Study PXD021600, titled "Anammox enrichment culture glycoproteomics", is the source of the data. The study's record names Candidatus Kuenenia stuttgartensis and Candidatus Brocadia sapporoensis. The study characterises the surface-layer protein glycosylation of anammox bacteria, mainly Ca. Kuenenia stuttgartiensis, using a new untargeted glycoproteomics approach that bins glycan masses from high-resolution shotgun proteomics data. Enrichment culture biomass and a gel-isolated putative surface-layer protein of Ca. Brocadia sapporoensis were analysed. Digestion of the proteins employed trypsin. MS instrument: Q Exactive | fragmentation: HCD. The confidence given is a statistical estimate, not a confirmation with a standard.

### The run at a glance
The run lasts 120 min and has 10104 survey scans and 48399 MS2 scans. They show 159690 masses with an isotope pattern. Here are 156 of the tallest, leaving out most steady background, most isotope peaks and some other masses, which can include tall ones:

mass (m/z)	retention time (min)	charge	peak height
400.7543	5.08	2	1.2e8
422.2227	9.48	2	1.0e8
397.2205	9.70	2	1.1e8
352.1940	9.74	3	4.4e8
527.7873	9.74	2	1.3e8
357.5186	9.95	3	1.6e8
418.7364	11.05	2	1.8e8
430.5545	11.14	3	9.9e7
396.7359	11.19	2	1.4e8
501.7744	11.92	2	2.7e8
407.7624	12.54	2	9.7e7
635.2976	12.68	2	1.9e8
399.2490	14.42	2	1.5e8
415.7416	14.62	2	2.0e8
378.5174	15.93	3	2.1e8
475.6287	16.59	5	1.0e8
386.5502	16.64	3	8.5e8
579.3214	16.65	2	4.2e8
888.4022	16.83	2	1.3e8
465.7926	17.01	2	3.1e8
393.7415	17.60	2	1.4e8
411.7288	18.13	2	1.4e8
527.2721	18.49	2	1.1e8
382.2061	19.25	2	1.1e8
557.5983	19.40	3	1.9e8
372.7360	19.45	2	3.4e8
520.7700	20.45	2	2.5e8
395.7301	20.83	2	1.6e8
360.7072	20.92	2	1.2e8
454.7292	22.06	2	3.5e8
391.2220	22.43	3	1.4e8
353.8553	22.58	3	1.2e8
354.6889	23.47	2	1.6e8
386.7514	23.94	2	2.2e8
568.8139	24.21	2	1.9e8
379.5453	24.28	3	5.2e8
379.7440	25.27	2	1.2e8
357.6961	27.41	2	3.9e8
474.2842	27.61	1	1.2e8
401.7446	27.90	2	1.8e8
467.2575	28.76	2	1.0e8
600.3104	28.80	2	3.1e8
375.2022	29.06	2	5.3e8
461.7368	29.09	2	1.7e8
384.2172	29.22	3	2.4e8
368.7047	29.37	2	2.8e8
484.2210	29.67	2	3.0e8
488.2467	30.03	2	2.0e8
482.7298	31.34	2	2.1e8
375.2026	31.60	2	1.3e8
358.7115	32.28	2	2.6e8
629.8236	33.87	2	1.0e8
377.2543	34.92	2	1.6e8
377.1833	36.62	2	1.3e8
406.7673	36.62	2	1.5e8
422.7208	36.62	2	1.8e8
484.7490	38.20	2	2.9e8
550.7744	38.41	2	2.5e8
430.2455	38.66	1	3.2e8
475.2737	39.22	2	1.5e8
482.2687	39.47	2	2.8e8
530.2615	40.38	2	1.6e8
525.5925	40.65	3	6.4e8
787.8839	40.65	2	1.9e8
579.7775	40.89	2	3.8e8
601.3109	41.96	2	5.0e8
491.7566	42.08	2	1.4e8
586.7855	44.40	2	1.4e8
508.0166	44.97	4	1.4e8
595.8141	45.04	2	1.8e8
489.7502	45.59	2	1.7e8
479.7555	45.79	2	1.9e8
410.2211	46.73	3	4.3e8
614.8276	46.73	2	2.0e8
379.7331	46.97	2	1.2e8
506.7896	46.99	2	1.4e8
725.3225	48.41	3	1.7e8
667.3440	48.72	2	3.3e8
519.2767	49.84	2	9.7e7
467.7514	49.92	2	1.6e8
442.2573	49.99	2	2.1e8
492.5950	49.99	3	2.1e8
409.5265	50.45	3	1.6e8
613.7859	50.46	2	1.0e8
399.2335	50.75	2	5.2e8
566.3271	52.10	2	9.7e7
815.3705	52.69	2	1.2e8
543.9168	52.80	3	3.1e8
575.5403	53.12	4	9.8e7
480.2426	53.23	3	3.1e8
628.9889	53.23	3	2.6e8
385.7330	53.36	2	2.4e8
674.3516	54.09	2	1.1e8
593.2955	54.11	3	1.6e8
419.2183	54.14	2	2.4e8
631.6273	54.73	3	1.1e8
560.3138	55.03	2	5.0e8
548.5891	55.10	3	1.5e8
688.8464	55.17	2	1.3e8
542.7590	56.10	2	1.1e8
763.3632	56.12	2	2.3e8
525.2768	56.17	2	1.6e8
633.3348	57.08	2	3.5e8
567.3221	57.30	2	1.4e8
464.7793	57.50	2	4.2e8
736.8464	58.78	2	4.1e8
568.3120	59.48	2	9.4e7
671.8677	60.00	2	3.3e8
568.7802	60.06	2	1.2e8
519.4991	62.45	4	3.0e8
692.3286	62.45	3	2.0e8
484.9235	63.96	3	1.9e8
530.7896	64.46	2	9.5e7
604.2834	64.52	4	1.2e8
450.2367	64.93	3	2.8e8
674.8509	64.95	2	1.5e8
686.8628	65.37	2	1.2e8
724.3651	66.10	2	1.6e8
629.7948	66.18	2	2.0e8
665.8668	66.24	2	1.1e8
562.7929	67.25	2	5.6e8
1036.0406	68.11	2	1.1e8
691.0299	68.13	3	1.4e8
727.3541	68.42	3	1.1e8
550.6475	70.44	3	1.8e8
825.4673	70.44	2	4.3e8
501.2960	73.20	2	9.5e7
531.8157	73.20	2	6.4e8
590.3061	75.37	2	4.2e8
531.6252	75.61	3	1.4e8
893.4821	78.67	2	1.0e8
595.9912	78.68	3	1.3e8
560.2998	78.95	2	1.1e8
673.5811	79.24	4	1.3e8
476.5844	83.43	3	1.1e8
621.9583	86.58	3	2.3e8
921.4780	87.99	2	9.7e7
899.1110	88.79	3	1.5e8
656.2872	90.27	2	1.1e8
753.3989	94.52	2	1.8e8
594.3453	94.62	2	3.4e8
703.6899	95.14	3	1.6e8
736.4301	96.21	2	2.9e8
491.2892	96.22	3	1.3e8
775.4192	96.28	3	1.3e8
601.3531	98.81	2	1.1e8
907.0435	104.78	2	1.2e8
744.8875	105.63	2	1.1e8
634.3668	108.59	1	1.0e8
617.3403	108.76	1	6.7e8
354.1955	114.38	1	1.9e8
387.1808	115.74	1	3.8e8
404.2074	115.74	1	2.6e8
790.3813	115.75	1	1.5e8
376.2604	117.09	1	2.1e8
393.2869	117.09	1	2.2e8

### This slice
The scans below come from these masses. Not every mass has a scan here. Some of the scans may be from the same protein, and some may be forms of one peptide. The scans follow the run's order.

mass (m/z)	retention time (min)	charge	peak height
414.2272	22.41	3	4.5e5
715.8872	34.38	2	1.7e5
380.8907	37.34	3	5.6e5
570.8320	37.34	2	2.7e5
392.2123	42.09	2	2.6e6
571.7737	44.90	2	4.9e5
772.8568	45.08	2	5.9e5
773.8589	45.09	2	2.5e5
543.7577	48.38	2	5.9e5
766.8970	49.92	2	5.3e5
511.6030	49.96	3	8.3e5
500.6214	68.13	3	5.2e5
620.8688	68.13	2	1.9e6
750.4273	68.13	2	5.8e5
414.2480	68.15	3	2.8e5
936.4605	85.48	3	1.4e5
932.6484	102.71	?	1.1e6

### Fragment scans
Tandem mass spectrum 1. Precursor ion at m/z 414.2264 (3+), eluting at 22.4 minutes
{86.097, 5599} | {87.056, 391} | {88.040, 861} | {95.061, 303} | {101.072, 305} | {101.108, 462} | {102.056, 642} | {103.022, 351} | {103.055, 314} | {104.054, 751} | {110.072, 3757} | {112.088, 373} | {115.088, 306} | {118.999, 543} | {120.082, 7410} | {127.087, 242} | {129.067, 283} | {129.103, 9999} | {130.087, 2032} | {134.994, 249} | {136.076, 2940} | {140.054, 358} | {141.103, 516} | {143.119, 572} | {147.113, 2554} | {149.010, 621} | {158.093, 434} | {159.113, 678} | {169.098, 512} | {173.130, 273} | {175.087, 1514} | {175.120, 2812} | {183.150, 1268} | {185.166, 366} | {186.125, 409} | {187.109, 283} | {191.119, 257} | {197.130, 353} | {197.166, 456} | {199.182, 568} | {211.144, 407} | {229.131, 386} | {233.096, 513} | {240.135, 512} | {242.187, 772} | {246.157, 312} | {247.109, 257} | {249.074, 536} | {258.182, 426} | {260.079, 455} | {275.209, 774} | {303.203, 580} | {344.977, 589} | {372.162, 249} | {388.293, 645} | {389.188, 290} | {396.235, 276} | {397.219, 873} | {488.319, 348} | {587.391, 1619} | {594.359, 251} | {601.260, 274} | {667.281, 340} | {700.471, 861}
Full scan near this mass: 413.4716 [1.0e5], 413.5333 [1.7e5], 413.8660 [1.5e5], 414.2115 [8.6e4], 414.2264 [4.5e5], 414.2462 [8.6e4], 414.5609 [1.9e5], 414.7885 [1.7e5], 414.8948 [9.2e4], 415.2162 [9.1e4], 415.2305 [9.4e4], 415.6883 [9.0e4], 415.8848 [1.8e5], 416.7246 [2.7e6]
Leading candidate: KMEYDSVIKK [very high, 99%]
From: Organic solvent tolerance-like N-terminal domain-containing protein (KsCSTR_19320, A0A2C9CC92, Kuenenia stuttgartiensis)
Identified fragments: 129.10 y(1)-H2O+; 86.10 immonium L/I; 136.08 immonium Y; 147.11 y(1)+; 130.09 y(1)-NH3+; 88.04 immonium D; 275.21 y(2)+; 104.05 immonium M; 388.29 y(3)+; 102.06 immonium E; 101.11 a(1)+; 258.18 y(2)-NH3+; 667.28 b(5)+; 389.19 b(3)+; 372.16 b(3)-NH3+

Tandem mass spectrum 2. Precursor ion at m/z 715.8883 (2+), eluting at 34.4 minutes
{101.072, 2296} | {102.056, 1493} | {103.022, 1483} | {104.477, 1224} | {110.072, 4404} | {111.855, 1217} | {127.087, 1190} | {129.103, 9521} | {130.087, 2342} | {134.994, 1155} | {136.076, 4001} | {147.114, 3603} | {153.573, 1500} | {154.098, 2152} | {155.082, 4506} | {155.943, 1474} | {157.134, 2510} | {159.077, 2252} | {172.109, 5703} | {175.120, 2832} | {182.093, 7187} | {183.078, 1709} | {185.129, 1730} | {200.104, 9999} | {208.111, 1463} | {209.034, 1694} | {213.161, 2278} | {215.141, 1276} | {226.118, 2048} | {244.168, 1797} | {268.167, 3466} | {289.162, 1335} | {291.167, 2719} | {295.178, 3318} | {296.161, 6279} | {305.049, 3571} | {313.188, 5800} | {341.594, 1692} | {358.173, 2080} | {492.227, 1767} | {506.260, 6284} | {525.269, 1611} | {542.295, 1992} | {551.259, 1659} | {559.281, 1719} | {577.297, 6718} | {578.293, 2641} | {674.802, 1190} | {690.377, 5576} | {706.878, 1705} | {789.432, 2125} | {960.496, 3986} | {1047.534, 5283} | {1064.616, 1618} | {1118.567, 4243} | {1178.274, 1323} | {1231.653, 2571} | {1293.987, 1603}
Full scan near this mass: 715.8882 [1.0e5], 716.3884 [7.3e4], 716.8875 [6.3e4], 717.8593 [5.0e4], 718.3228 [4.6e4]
Leading candidate: QAIASGNVLASQGSK [very high, 99%]
From: Organic solvent tolerance-like N-terminal domain-containing protein (KsCSTR_19320, A0A2C9CC92, Kuenenia stuttgartiensis)
Identified fragments: 200.10 b(2)+; 129.10 y(1)-H2O+; 182.09 b(2)-H2O+; 577.30 y(6)+; 506.26 y(5)+; 296.16 b(3)-NH3+; 313.19 b(3)+; 172.11 a(2)+; 690.38 y(7)+; 1047.53 y(11)+; 1118.57 y(12)+; 960.50 y(10)+; 147.11 y(1)+; 295.18 b(3)-H2O+; 291.17 y(3)+; 1231.65 y(13)+; 157.13 internal AI-CO; 130.09 y(1)-NH3+; 101.07 a(1)+; 213.16 internal VL; 159.08 internal AS; 789.43 y(8)+; 358.17 internal SGNV; 185.13 internal AI; 559.28 y(6)-H2O+; 183.08 b(2)-NH3+; 706.88 prec-H2O++

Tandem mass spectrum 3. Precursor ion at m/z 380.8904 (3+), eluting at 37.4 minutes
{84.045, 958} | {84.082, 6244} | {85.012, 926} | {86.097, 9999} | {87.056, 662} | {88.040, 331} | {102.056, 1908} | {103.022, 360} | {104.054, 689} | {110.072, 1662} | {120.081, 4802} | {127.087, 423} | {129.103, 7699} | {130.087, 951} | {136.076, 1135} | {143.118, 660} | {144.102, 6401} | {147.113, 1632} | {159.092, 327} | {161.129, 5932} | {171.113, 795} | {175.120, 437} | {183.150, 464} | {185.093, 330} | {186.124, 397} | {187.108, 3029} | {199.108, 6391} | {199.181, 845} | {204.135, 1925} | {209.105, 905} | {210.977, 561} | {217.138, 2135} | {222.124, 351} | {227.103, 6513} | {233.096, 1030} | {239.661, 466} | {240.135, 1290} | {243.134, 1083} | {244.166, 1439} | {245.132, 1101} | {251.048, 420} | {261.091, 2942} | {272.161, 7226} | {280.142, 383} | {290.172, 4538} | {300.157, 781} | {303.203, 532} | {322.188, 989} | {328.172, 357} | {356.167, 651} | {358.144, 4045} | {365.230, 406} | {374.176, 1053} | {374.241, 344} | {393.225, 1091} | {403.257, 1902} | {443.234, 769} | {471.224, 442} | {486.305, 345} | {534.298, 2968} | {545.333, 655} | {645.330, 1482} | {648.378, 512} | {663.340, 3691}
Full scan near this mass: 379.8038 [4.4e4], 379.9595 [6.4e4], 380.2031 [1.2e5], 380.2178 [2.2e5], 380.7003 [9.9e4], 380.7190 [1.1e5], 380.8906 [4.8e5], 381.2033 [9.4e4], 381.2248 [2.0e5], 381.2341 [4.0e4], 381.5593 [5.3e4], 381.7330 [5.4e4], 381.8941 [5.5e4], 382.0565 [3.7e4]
Leading candidate: LAHAIFNAVGK [high, 90%]
From: Pyrroline-5-carboxylate reductase (proC, Q1Q087, Kuenenia stuttgartiensis)
Identified fragments: 86.10 immonium L/I; 129.10 y(1)-H2O+; 84.08 immonium K-NH3; 120.08 immonium F; 187.11 y(2)-NH3+; 204.14 y(2)+; 110.07 immonium H; 147.11 y(1)+; 393.23 b(4)+; 322.19 b(3)+; 130.09 y(1)-NH3+; 87.06 immonium N; 303.20 y(3)+; 365.23 a(4)+; 186.12 y(2)-H2O+; 280.14 internal AHA; 374.24 y(4)+

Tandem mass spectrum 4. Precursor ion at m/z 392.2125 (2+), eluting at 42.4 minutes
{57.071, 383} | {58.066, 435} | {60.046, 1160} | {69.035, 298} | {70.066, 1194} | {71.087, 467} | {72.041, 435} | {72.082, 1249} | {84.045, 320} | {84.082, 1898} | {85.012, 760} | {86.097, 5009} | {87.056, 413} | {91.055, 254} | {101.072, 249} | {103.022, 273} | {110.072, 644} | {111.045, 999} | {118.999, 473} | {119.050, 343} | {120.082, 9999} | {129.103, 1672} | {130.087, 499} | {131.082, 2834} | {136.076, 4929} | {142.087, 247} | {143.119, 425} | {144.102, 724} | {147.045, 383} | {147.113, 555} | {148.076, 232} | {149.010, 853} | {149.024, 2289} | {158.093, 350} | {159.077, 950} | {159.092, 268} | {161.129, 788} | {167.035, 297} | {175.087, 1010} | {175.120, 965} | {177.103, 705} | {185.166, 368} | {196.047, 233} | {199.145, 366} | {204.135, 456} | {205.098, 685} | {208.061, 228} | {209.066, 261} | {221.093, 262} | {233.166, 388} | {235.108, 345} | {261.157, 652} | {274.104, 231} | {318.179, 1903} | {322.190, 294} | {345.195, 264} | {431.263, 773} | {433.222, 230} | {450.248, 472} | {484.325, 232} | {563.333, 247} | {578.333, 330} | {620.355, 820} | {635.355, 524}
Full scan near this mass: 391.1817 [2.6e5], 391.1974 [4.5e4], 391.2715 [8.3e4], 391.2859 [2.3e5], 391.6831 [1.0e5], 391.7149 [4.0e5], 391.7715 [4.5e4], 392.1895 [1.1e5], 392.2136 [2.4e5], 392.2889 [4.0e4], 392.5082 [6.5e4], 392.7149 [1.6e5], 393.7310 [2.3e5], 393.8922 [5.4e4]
Leading candidate: FGFIGGGK as its M+1 isotope [high, 90%]
From: Pyrroline-5-carboxylate reductase (proC, Q1Q087, Kuenenia stuttgartiensis)
Identified fragments: 120.08 immonium F; 86.10 immonium L/I; 318.18 y(4)+; 84.08 immonium K-NH3; 129.10 y(1)-H2O+; 431.26 y(5)+; 177.10 a(2)+; 205.10 b(2)+; 261.16 y(3)+; 147.11 y(1)+; 635.36 y(7)+; 130.09 y(1)-NH3+; 204.14 y(2)+; 578.33 y(6)+

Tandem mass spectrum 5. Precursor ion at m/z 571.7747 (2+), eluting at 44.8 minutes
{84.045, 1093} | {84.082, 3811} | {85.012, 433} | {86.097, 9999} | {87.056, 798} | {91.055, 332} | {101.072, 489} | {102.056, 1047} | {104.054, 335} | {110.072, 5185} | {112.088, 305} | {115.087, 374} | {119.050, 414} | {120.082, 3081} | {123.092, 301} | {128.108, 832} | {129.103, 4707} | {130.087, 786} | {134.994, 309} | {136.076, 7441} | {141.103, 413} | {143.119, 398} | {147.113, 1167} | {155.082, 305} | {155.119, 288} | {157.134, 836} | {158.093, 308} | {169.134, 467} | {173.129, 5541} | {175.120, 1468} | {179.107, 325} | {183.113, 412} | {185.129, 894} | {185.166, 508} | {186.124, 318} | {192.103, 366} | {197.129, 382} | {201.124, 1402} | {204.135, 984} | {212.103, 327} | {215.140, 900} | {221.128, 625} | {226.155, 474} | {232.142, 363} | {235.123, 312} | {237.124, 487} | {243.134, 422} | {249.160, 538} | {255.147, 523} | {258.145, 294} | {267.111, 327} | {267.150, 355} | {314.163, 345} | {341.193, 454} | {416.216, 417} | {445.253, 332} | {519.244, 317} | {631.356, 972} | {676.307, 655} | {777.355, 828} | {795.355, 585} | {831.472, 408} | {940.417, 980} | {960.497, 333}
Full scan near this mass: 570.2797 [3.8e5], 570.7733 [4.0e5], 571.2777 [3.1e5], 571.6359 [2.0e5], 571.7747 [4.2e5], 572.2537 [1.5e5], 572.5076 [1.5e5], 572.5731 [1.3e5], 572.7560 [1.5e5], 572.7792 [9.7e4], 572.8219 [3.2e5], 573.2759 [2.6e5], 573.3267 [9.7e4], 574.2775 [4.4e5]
Leading candidate: VTFFENEEK [high, 95%]
From: Organic solvent tolerance-like N-terminal domain-containing protein (KsCSTR_19320, A0A2C9CC92, Kuenenia stuttgartiensis)
Identified fragments: 173.13 a(2)+; 129.10 y(1)-H2O+; 84.08 immonium K-NH3; 120.08 immonium F; 201.12 b(2)+; 147.11 y(1)+; 84.05 immonium E-H2O; 102.06 immonium E; 777.36 y(6)-H2O+; 87.06 immonium N; 130.09 y(1)-NH3+; 795.36 y(6)+; 183.11 b(2)-H2O+; 519.24 y(4)+; 258.15 y(2)-H2O+

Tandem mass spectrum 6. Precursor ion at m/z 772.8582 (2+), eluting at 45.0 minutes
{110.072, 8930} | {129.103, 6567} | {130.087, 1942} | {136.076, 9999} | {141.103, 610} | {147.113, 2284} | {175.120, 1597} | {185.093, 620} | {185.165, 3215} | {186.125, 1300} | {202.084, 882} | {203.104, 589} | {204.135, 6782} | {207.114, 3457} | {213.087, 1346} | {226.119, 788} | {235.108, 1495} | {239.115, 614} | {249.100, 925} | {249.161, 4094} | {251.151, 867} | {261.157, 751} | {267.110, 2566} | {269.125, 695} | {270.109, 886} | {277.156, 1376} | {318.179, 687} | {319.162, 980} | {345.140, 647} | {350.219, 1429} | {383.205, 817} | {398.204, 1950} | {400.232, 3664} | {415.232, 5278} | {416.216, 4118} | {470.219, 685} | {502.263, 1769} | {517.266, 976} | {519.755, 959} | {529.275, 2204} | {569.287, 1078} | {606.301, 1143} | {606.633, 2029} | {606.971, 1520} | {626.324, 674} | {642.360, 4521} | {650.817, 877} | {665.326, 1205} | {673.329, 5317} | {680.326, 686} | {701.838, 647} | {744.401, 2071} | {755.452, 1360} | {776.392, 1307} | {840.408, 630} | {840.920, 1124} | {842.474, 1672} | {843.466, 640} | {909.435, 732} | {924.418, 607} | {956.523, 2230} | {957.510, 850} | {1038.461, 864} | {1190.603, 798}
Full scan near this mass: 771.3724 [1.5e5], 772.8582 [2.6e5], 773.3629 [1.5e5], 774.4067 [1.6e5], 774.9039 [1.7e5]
Leading candidate: LYTENMQYSPGNK [very high, 99%]
From: Organic solvent tolerance-like N-terminal domain-containing protein (KsCSTR_19320, A0A2C9CC92, Kuenenia stuttgartiensis)
Identified fragments: 136.08 immonium Y; 129.10 y(1)-H2O+; 415.23 y(4)+; 249.16 a(2)+; 147.11 y(1)+; 398.20 y(4)-NH3+; 130.09 y(1)-NH3+; 502.26 y(5)+; 277.16 b(2)+; 665.33 y(6)+; 1038.46 y(9)+; 261.16 y(2)+; 269.13 internal PGN; 318.18 y(3)+; 345.14 internal TEN; 924.42 y(8)+

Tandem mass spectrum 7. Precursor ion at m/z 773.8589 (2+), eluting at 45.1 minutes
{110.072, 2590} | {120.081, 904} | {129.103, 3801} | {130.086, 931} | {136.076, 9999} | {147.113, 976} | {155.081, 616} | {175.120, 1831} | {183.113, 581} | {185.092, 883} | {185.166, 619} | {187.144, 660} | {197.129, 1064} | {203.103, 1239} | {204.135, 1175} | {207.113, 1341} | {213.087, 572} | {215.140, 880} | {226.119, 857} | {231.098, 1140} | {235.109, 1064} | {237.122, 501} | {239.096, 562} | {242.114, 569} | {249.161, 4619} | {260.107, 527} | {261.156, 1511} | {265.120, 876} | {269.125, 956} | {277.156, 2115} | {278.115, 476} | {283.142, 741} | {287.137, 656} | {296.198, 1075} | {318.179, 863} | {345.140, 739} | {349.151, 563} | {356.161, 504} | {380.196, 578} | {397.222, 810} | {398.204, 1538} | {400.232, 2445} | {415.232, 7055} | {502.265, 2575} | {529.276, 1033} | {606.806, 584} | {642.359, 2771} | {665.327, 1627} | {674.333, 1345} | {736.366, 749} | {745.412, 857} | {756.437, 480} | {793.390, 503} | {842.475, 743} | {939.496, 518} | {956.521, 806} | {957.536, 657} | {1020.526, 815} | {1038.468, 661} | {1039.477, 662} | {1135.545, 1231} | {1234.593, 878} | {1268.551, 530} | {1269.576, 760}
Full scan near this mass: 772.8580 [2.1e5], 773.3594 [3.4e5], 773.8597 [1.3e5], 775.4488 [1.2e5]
Leading candidate: LYTENMQYSPGNK as its M+2 isotope [very high, 99%]
From: Organic solvent tolerance-like N-terminal domain-containing protein (KsCSTR_19320, A0A2C9CC92, Kuenenia stuttgartiensis)
Identified fragments: 136.08 immonium Y; 415.23 y(4)+; 249.16 a(2)+; 129.10 y(1)-H2O+; 502.27 y(5)+; 277.16 b(2)+; 665.33 y(6)+; 398.20 y(4)-NH3+; 261.16 y(2)+; 203.10 internal TE-CO; 231.10 internal TE; 147.11 y(1)+; 269.13 internal PGN; 130.09 y(1)-NH3+; 185.09 internal SP; 265.12 internal YT; 318.18 y(3)+; 397.22 y(4)-H2O+; 345.14 internal TEN; 1039.48 y(9)+ iso1; 1038.47 y(9)+; 155.08 internal PG; 213.09 internal TE-H2O; 242.11 internal SPG; 1268.55 y(11)+; 260.11 internal MQ; 356.16 internal SPGN; 793.39 y(7)+; 237.12 internal YT-CO

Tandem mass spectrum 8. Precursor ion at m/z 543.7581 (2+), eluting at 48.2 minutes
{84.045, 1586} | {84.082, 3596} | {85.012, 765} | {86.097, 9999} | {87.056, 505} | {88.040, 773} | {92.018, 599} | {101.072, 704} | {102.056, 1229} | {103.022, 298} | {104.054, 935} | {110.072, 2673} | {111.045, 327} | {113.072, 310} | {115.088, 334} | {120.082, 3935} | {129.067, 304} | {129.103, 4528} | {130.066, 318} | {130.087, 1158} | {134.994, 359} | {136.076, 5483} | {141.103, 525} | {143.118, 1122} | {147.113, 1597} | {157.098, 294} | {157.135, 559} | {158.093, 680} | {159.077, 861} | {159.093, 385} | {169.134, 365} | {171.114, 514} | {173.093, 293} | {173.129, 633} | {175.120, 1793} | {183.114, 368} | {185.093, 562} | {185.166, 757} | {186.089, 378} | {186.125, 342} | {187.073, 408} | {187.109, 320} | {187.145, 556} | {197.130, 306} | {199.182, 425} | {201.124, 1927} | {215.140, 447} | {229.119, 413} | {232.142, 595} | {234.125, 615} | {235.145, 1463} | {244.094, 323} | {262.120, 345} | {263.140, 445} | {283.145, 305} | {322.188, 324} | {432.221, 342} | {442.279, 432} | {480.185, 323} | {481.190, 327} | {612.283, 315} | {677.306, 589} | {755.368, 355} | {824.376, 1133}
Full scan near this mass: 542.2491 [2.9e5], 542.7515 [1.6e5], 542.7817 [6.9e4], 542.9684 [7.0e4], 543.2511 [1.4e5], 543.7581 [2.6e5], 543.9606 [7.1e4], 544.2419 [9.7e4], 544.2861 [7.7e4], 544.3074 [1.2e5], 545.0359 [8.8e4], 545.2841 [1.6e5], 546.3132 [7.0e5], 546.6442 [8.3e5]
Leading candidate: VYFNMAEGR [very high, 99%]
From: Organic solvent tolerance-like N-terminal domain-containing protein (KsCSTR_19320, A0A2C9CC92, Kuenenia stuttgartiensis)
Identified fragments: 136.08 immonium Y; 120.08 immonium F; 175.12 y(1)+; 84.05 immonium E-H2O; 235.15 a(2)+; 102.06 immonium E; 824.38 y(7)+; 104.05 immonium M; 158.09 y(1)-NH3+; 232.14 y(2)+; 677.31 y(6)+; 87.06 immonium N; 263.14 b(2)+; 432.22 y(4)+

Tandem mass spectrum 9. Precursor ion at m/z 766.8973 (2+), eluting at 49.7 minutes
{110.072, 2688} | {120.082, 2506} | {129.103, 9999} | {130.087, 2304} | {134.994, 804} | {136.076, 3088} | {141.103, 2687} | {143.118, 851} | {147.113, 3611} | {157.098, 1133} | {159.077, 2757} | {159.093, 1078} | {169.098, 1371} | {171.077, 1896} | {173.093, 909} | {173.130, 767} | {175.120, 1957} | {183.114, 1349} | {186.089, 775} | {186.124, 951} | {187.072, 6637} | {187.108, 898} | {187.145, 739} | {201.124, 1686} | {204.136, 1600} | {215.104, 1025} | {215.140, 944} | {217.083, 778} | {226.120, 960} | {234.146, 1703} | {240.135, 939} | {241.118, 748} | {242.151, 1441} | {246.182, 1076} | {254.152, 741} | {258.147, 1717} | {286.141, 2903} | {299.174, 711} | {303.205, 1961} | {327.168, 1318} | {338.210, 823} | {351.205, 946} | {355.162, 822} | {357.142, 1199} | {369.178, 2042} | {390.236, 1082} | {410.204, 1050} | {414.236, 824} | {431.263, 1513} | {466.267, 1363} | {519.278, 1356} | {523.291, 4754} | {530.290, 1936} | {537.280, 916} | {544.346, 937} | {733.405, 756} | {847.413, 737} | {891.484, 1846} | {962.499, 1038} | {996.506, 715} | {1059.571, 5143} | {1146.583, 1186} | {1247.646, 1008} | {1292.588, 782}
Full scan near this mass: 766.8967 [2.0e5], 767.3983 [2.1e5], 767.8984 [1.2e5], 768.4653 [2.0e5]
Leading candidate: DAVTSPAGTTIEGVSK [very high, 99%]
From: Pyrroline-5-carboxylate reductase (proC, Q1Q087, Kuenenia stuttgartiensis)
Identified fragments: 129.10 y(1)-H2O+; 187.07 b(2)+; 1059.57 y(11)+; 147.11 y(1)+; 286.14 b(3)+; 159.08 a(2)+; 130.09 y(1)-NH3+; 369.18 b(4)-H2O+; 530.29 y(11)++; 891.48 y(9)+; 258.15 a(3)+; 234.15 y(2)+; 519.28 y(5)+; 327.17 internal PAGT; 390.24 y(4)+; 1247.65 y(13)+; 226.12 internal PAG; 733.41 y(7)+; 996.51 b(11)-H2O+

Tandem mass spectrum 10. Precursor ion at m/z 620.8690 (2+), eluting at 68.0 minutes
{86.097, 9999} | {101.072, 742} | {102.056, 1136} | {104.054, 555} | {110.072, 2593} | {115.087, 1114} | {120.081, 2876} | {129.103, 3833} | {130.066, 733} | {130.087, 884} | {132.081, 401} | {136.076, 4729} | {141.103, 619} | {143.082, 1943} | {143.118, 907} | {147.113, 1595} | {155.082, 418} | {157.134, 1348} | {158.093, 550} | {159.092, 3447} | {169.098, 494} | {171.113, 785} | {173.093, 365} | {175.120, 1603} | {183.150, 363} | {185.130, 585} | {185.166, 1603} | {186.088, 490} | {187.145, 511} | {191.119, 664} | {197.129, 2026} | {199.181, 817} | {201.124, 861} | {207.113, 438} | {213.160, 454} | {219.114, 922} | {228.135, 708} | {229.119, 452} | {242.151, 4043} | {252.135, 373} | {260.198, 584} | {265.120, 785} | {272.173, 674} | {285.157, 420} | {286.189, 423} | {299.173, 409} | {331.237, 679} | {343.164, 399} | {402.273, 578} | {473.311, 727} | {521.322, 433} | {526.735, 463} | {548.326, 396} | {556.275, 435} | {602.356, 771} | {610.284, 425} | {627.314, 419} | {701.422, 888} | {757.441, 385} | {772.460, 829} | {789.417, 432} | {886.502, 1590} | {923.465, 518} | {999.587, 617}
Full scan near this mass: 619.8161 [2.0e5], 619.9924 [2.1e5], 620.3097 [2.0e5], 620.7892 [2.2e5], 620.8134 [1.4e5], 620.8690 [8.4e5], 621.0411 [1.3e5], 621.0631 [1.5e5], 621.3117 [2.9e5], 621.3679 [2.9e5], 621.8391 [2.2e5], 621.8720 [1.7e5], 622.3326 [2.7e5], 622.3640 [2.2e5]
Leading candidate: AAVINAVEAAALK [very high, 99%]
From: Pyrroline-5-carboxylate reductase (proC, Q1Q087, Kuenenia stuttgartiensis)
Identified fragments: 86.10 immonium L/I; 242.15 b(3)+; 129.10 y(1)-H2O+; 143.08 b(2)+; 147.11 y(1)+; 886.50 y(9)+; 102.06 immonium E; 115.09 a(2)+; 701.42 y(7)+; 130.09 y(1)-NH3+; 772.46 y(8)+; 602.36 y(6)+; 473.31 y(5)+; 331.24 y(3)+; 999.59 y(10)+; 260.20 y(2)+; 402.27 y(4)+; 285.16 internal NAV; 299.17 internal INA; 343.16 internal EAAA

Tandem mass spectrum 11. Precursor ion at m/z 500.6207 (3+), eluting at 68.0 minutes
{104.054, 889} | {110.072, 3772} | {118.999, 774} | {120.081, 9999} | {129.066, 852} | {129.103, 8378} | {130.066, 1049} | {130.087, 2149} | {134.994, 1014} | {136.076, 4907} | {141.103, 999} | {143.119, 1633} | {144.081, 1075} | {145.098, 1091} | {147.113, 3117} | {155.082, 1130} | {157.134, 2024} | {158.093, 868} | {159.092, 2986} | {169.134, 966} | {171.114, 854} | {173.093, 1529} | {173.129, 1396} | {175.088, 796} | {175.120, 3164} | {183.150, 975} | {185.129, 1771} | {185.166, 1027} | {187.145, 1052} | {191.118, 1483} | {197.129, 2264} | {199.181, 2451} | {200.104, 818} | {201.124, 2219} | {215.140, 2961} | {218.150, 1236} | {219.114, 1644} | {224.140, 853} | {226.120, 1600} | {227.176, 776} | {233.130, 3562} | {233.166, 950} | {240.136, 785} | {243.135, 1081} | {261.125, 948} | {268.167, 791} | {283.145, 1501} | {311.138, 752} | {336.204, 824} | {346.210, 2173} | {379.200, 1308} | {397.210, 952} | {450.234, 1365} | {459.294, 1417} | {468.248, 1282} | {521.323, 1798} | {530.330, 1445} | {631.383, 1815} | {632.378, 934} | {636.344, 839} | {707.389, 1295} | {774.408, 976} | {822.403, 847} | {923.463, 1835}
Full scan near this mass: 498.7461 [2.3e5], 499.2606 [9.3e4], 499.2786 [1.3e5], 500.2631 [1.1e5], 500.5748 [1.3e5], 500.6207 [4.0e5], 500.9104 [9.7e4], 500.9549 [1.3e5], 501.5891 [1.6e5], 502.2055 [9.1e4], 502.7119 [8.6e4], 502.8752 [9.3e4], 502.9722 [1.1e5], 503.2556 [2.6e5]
Leading candidate: EIATALAAQTALGAAK [very high, 99%]
From: Pyrroline-5-carboxylate reductase (proC, Q1Q087, Kuenenia stuttgartiensis)
Identified fragments: 129.10 y(1)-H2O+; 147.11 y(1)+; 215.14 a(2)+; 201.12 y(2)-NH3+; 346.21 y(4)+; 130.09 y(1)-NH3+; 631.38 y(7)+; 530.33 y(6)+; 459.29 y(5)+; 468.25 b(5)-H2O+; 218.15 y(2)+; 145.10 y(3)++; 243.14 b(2)+; 397.21 b(4)-H2O+; 200.10 internal GAA

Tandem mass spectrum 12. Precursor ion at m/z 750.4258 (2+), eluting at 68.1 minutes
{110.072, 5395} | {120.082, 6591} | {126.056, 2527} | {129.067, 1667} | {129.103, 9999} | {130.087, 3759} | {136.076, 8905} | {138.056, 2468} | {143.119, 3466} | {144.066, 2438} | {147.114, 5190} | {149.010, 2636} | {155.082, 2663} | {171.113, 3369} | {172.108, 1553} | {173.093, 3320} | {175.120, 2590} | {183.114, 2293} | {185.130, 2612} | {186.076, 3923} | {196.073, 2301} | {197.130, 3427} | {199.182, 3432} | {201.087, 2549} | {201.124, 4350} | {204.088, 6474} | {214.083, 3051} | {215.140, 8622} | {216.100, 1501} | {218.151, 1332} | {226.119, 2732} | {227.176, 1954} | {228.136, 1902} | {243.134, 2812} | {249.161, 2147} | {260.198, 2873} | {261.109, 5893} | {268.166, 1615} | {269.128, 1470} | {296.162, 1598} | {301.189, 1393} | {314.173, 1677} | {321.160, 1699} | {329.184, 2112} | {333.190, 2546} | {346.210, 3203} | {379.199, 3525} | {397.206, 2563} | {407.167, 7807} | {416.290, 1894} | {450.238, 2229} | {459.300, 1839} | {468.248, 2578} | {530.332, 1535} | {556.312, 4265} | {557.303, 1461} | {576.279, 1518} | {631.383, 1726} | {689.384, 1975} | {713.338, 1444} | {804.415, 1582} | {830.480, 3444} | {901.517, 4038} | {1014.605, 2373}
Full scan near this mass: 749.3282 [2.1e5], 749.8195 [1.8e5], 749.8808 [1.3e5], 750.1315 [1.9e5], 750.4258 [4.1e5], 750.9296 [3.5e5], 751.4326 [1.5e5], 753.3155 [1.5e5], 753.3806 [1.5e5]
The same neutral mass as scan 11, in a different charge state and at about the same time. The peaks in common include that scan's b(2)+, y(1)+, y(2)+, y(4)+, y(5)+, y(6)+ and y(7)+.
Leading candidate: EIATALAAQTALGAAK [very high, 99%]
From: Pyrroline-5-carboxylate reductase (proC, Q1Q087, Kuenenia stuttgartiensis)
Identified fragments: 129.10 y(1)-H2O+; 215.14 a(2)+; 147.11 y(1)+; 201.12 y(2)-NH3+; 901.52 y(10)+; 130.09 y(1)-NH3+; 830.48 y(9)+; 346.21 y(4)+; 243.13 b(2)+; 468.25 b(5)-H2O+; 397.21 b(4)-H2O+; 1014.61 y(11)+; 329.18 y(4)-NH3+; 459.30 y(5)+; 631.38 y(7)+; 314.17 b(3)+; 296.16 b(3)-H2O+; 530.33 y(6)+; 218.15 y(2)+

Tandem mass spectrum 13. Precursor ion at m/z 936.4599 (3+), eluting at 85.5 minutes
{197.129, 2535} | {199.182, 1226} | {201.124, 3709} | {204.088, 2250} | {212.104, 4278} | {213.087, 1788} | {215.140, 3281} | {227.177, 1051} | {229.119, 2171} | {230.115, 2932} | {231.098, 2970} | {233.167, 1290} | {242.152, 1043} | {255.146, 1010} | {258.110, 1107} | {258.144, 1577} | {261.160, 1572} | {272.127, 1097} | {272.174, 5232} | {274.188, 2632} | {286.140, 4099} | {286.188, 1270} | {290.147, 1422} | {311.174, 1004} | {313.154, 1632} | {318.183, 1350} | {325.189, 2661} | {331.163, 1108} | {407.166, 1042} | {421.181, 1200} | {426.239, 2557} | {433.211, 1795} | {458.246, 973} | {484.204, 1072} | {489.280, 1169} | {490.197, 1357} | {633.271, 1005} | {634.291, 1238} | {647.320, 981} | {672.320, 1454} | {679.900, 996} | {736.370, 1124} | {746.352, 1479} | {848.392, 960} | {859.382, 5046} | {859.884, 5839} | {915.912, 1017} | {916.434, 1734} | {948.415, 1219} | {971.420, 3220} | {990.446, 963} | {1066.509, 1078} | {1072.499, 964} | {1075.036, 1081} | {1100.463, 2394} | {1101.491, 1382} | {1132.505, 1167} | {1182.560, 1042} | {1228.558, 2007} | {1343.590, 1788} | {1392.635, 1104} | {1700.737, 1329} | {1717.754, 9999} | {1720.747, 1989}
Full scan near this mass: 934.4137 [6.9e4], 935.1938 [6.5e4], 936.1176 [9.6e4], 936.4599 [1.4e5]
Leading candidate: ITQTVDGLFLPNYDKEGNETYTMR as its M+2 isotope [high, 90%]
From: Organic solvent tolerance-like N-terminal domain-containing protein (KsCSTR_19320, A0A2C9CC92, Kuenenia stuttgartiensis)
Identified fragments: 1717.75 y(14)+; 859.88 y(14)++ iso1; 859.38 y(14)++; 286.14 internal DGL; 215.14 b(2)+; 971.42 y(8)+; 325.19 b(3)-H2O+; 426.24 b(4)-H2O+; 197.13 b(2)-H2O+; 1100.46 y(9)+; 1228.56 y(10)+; 433.21 internal DGLF; 1343.59 y(11)+; 318.18 internal GLF; 1700.74 y(14)-NH3+; 331.16 internal TQT; 915.91 y(15)++

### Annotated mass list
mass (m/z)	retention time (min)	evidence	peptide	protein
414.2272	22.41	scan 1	KMEYDSVIKK	Organic solvent tolerance-like N-terminal domain-containing protein (A0A2C9CC92)
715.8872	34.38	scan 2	QAIASGNVLASQGSK	Organic solvent tolerance-like N-terminal domain-containing protein (A0A2C9CC92)
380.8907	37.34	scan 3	LAHAIFNAVGK	proC
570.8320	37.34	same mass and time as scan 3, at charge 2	LAHAIFNAVGK	proC
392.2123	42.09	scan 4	FGFIGGGK as its M+1 isotope	proC
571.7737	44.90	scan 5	VTFFENEEK	Organic solvent tolerance-like N-terminal domain-containing protein (A0A2C9CC92)
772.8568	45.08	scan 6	LYTENMQYSPGNK	Organic solvent tolerance-like N-terminal domain-containing protein (A0A2C9CC92)
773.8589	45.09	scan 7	LYTENMQYSPGNK as its M+2 isotope	Organic solvent tolerance-like N-terminal domain-containing protein (A0A2C9CC92)
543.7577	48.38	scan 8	VYFNMAEGR	Organic solvent tolerance-like N-terminal domain-containing protein (A0A2C9CC92)
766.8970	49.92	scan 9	DAVTSPAGTTIEGVSK	proC
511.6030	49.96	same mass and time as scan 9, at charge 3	DAVTSPAGTTIEGVSK	proC
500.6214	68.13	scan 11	EIATALAAQTALGAAK	proC
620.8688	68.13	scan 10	AAVINAVEAAALK	proC
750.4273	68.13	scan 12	EIATALAAQTALGAAK	proC
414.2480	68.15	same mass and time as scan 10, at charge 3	AAVINAVEAAALK	proC
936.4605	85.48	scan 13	ITQTVDGLFLPNYDKEGNETYTMR as its M+2 isotope	Organic solvent tolerance-like N-terminal domain-containing protein (A0A2C9CC92)
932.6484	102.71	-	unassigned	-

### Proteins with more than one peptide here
- Scans 1, 2, 5, 6, 7, 8 and 13: 6 peptides of Organic solvent tolerance-like N-terminal domain-containing protein (KsCSTR_19320, A0A2C9CC92, Kuenenia stuttgartiensis). These scans cover residues 63-86, 152-164, 296-310, 496-504, 538-547 and 635-643 of its 664 residues.
- Scans 3, 4, 9, 10, 11 and 12: 5 peptides of Pyrroline-5-carboxylate reductase (proC, Q1Q087, Kuenenia stuttgartiensis). These scans cover residues 6-13, 147-157, 199-214, 228-243 and 251-263 of its 271 residues.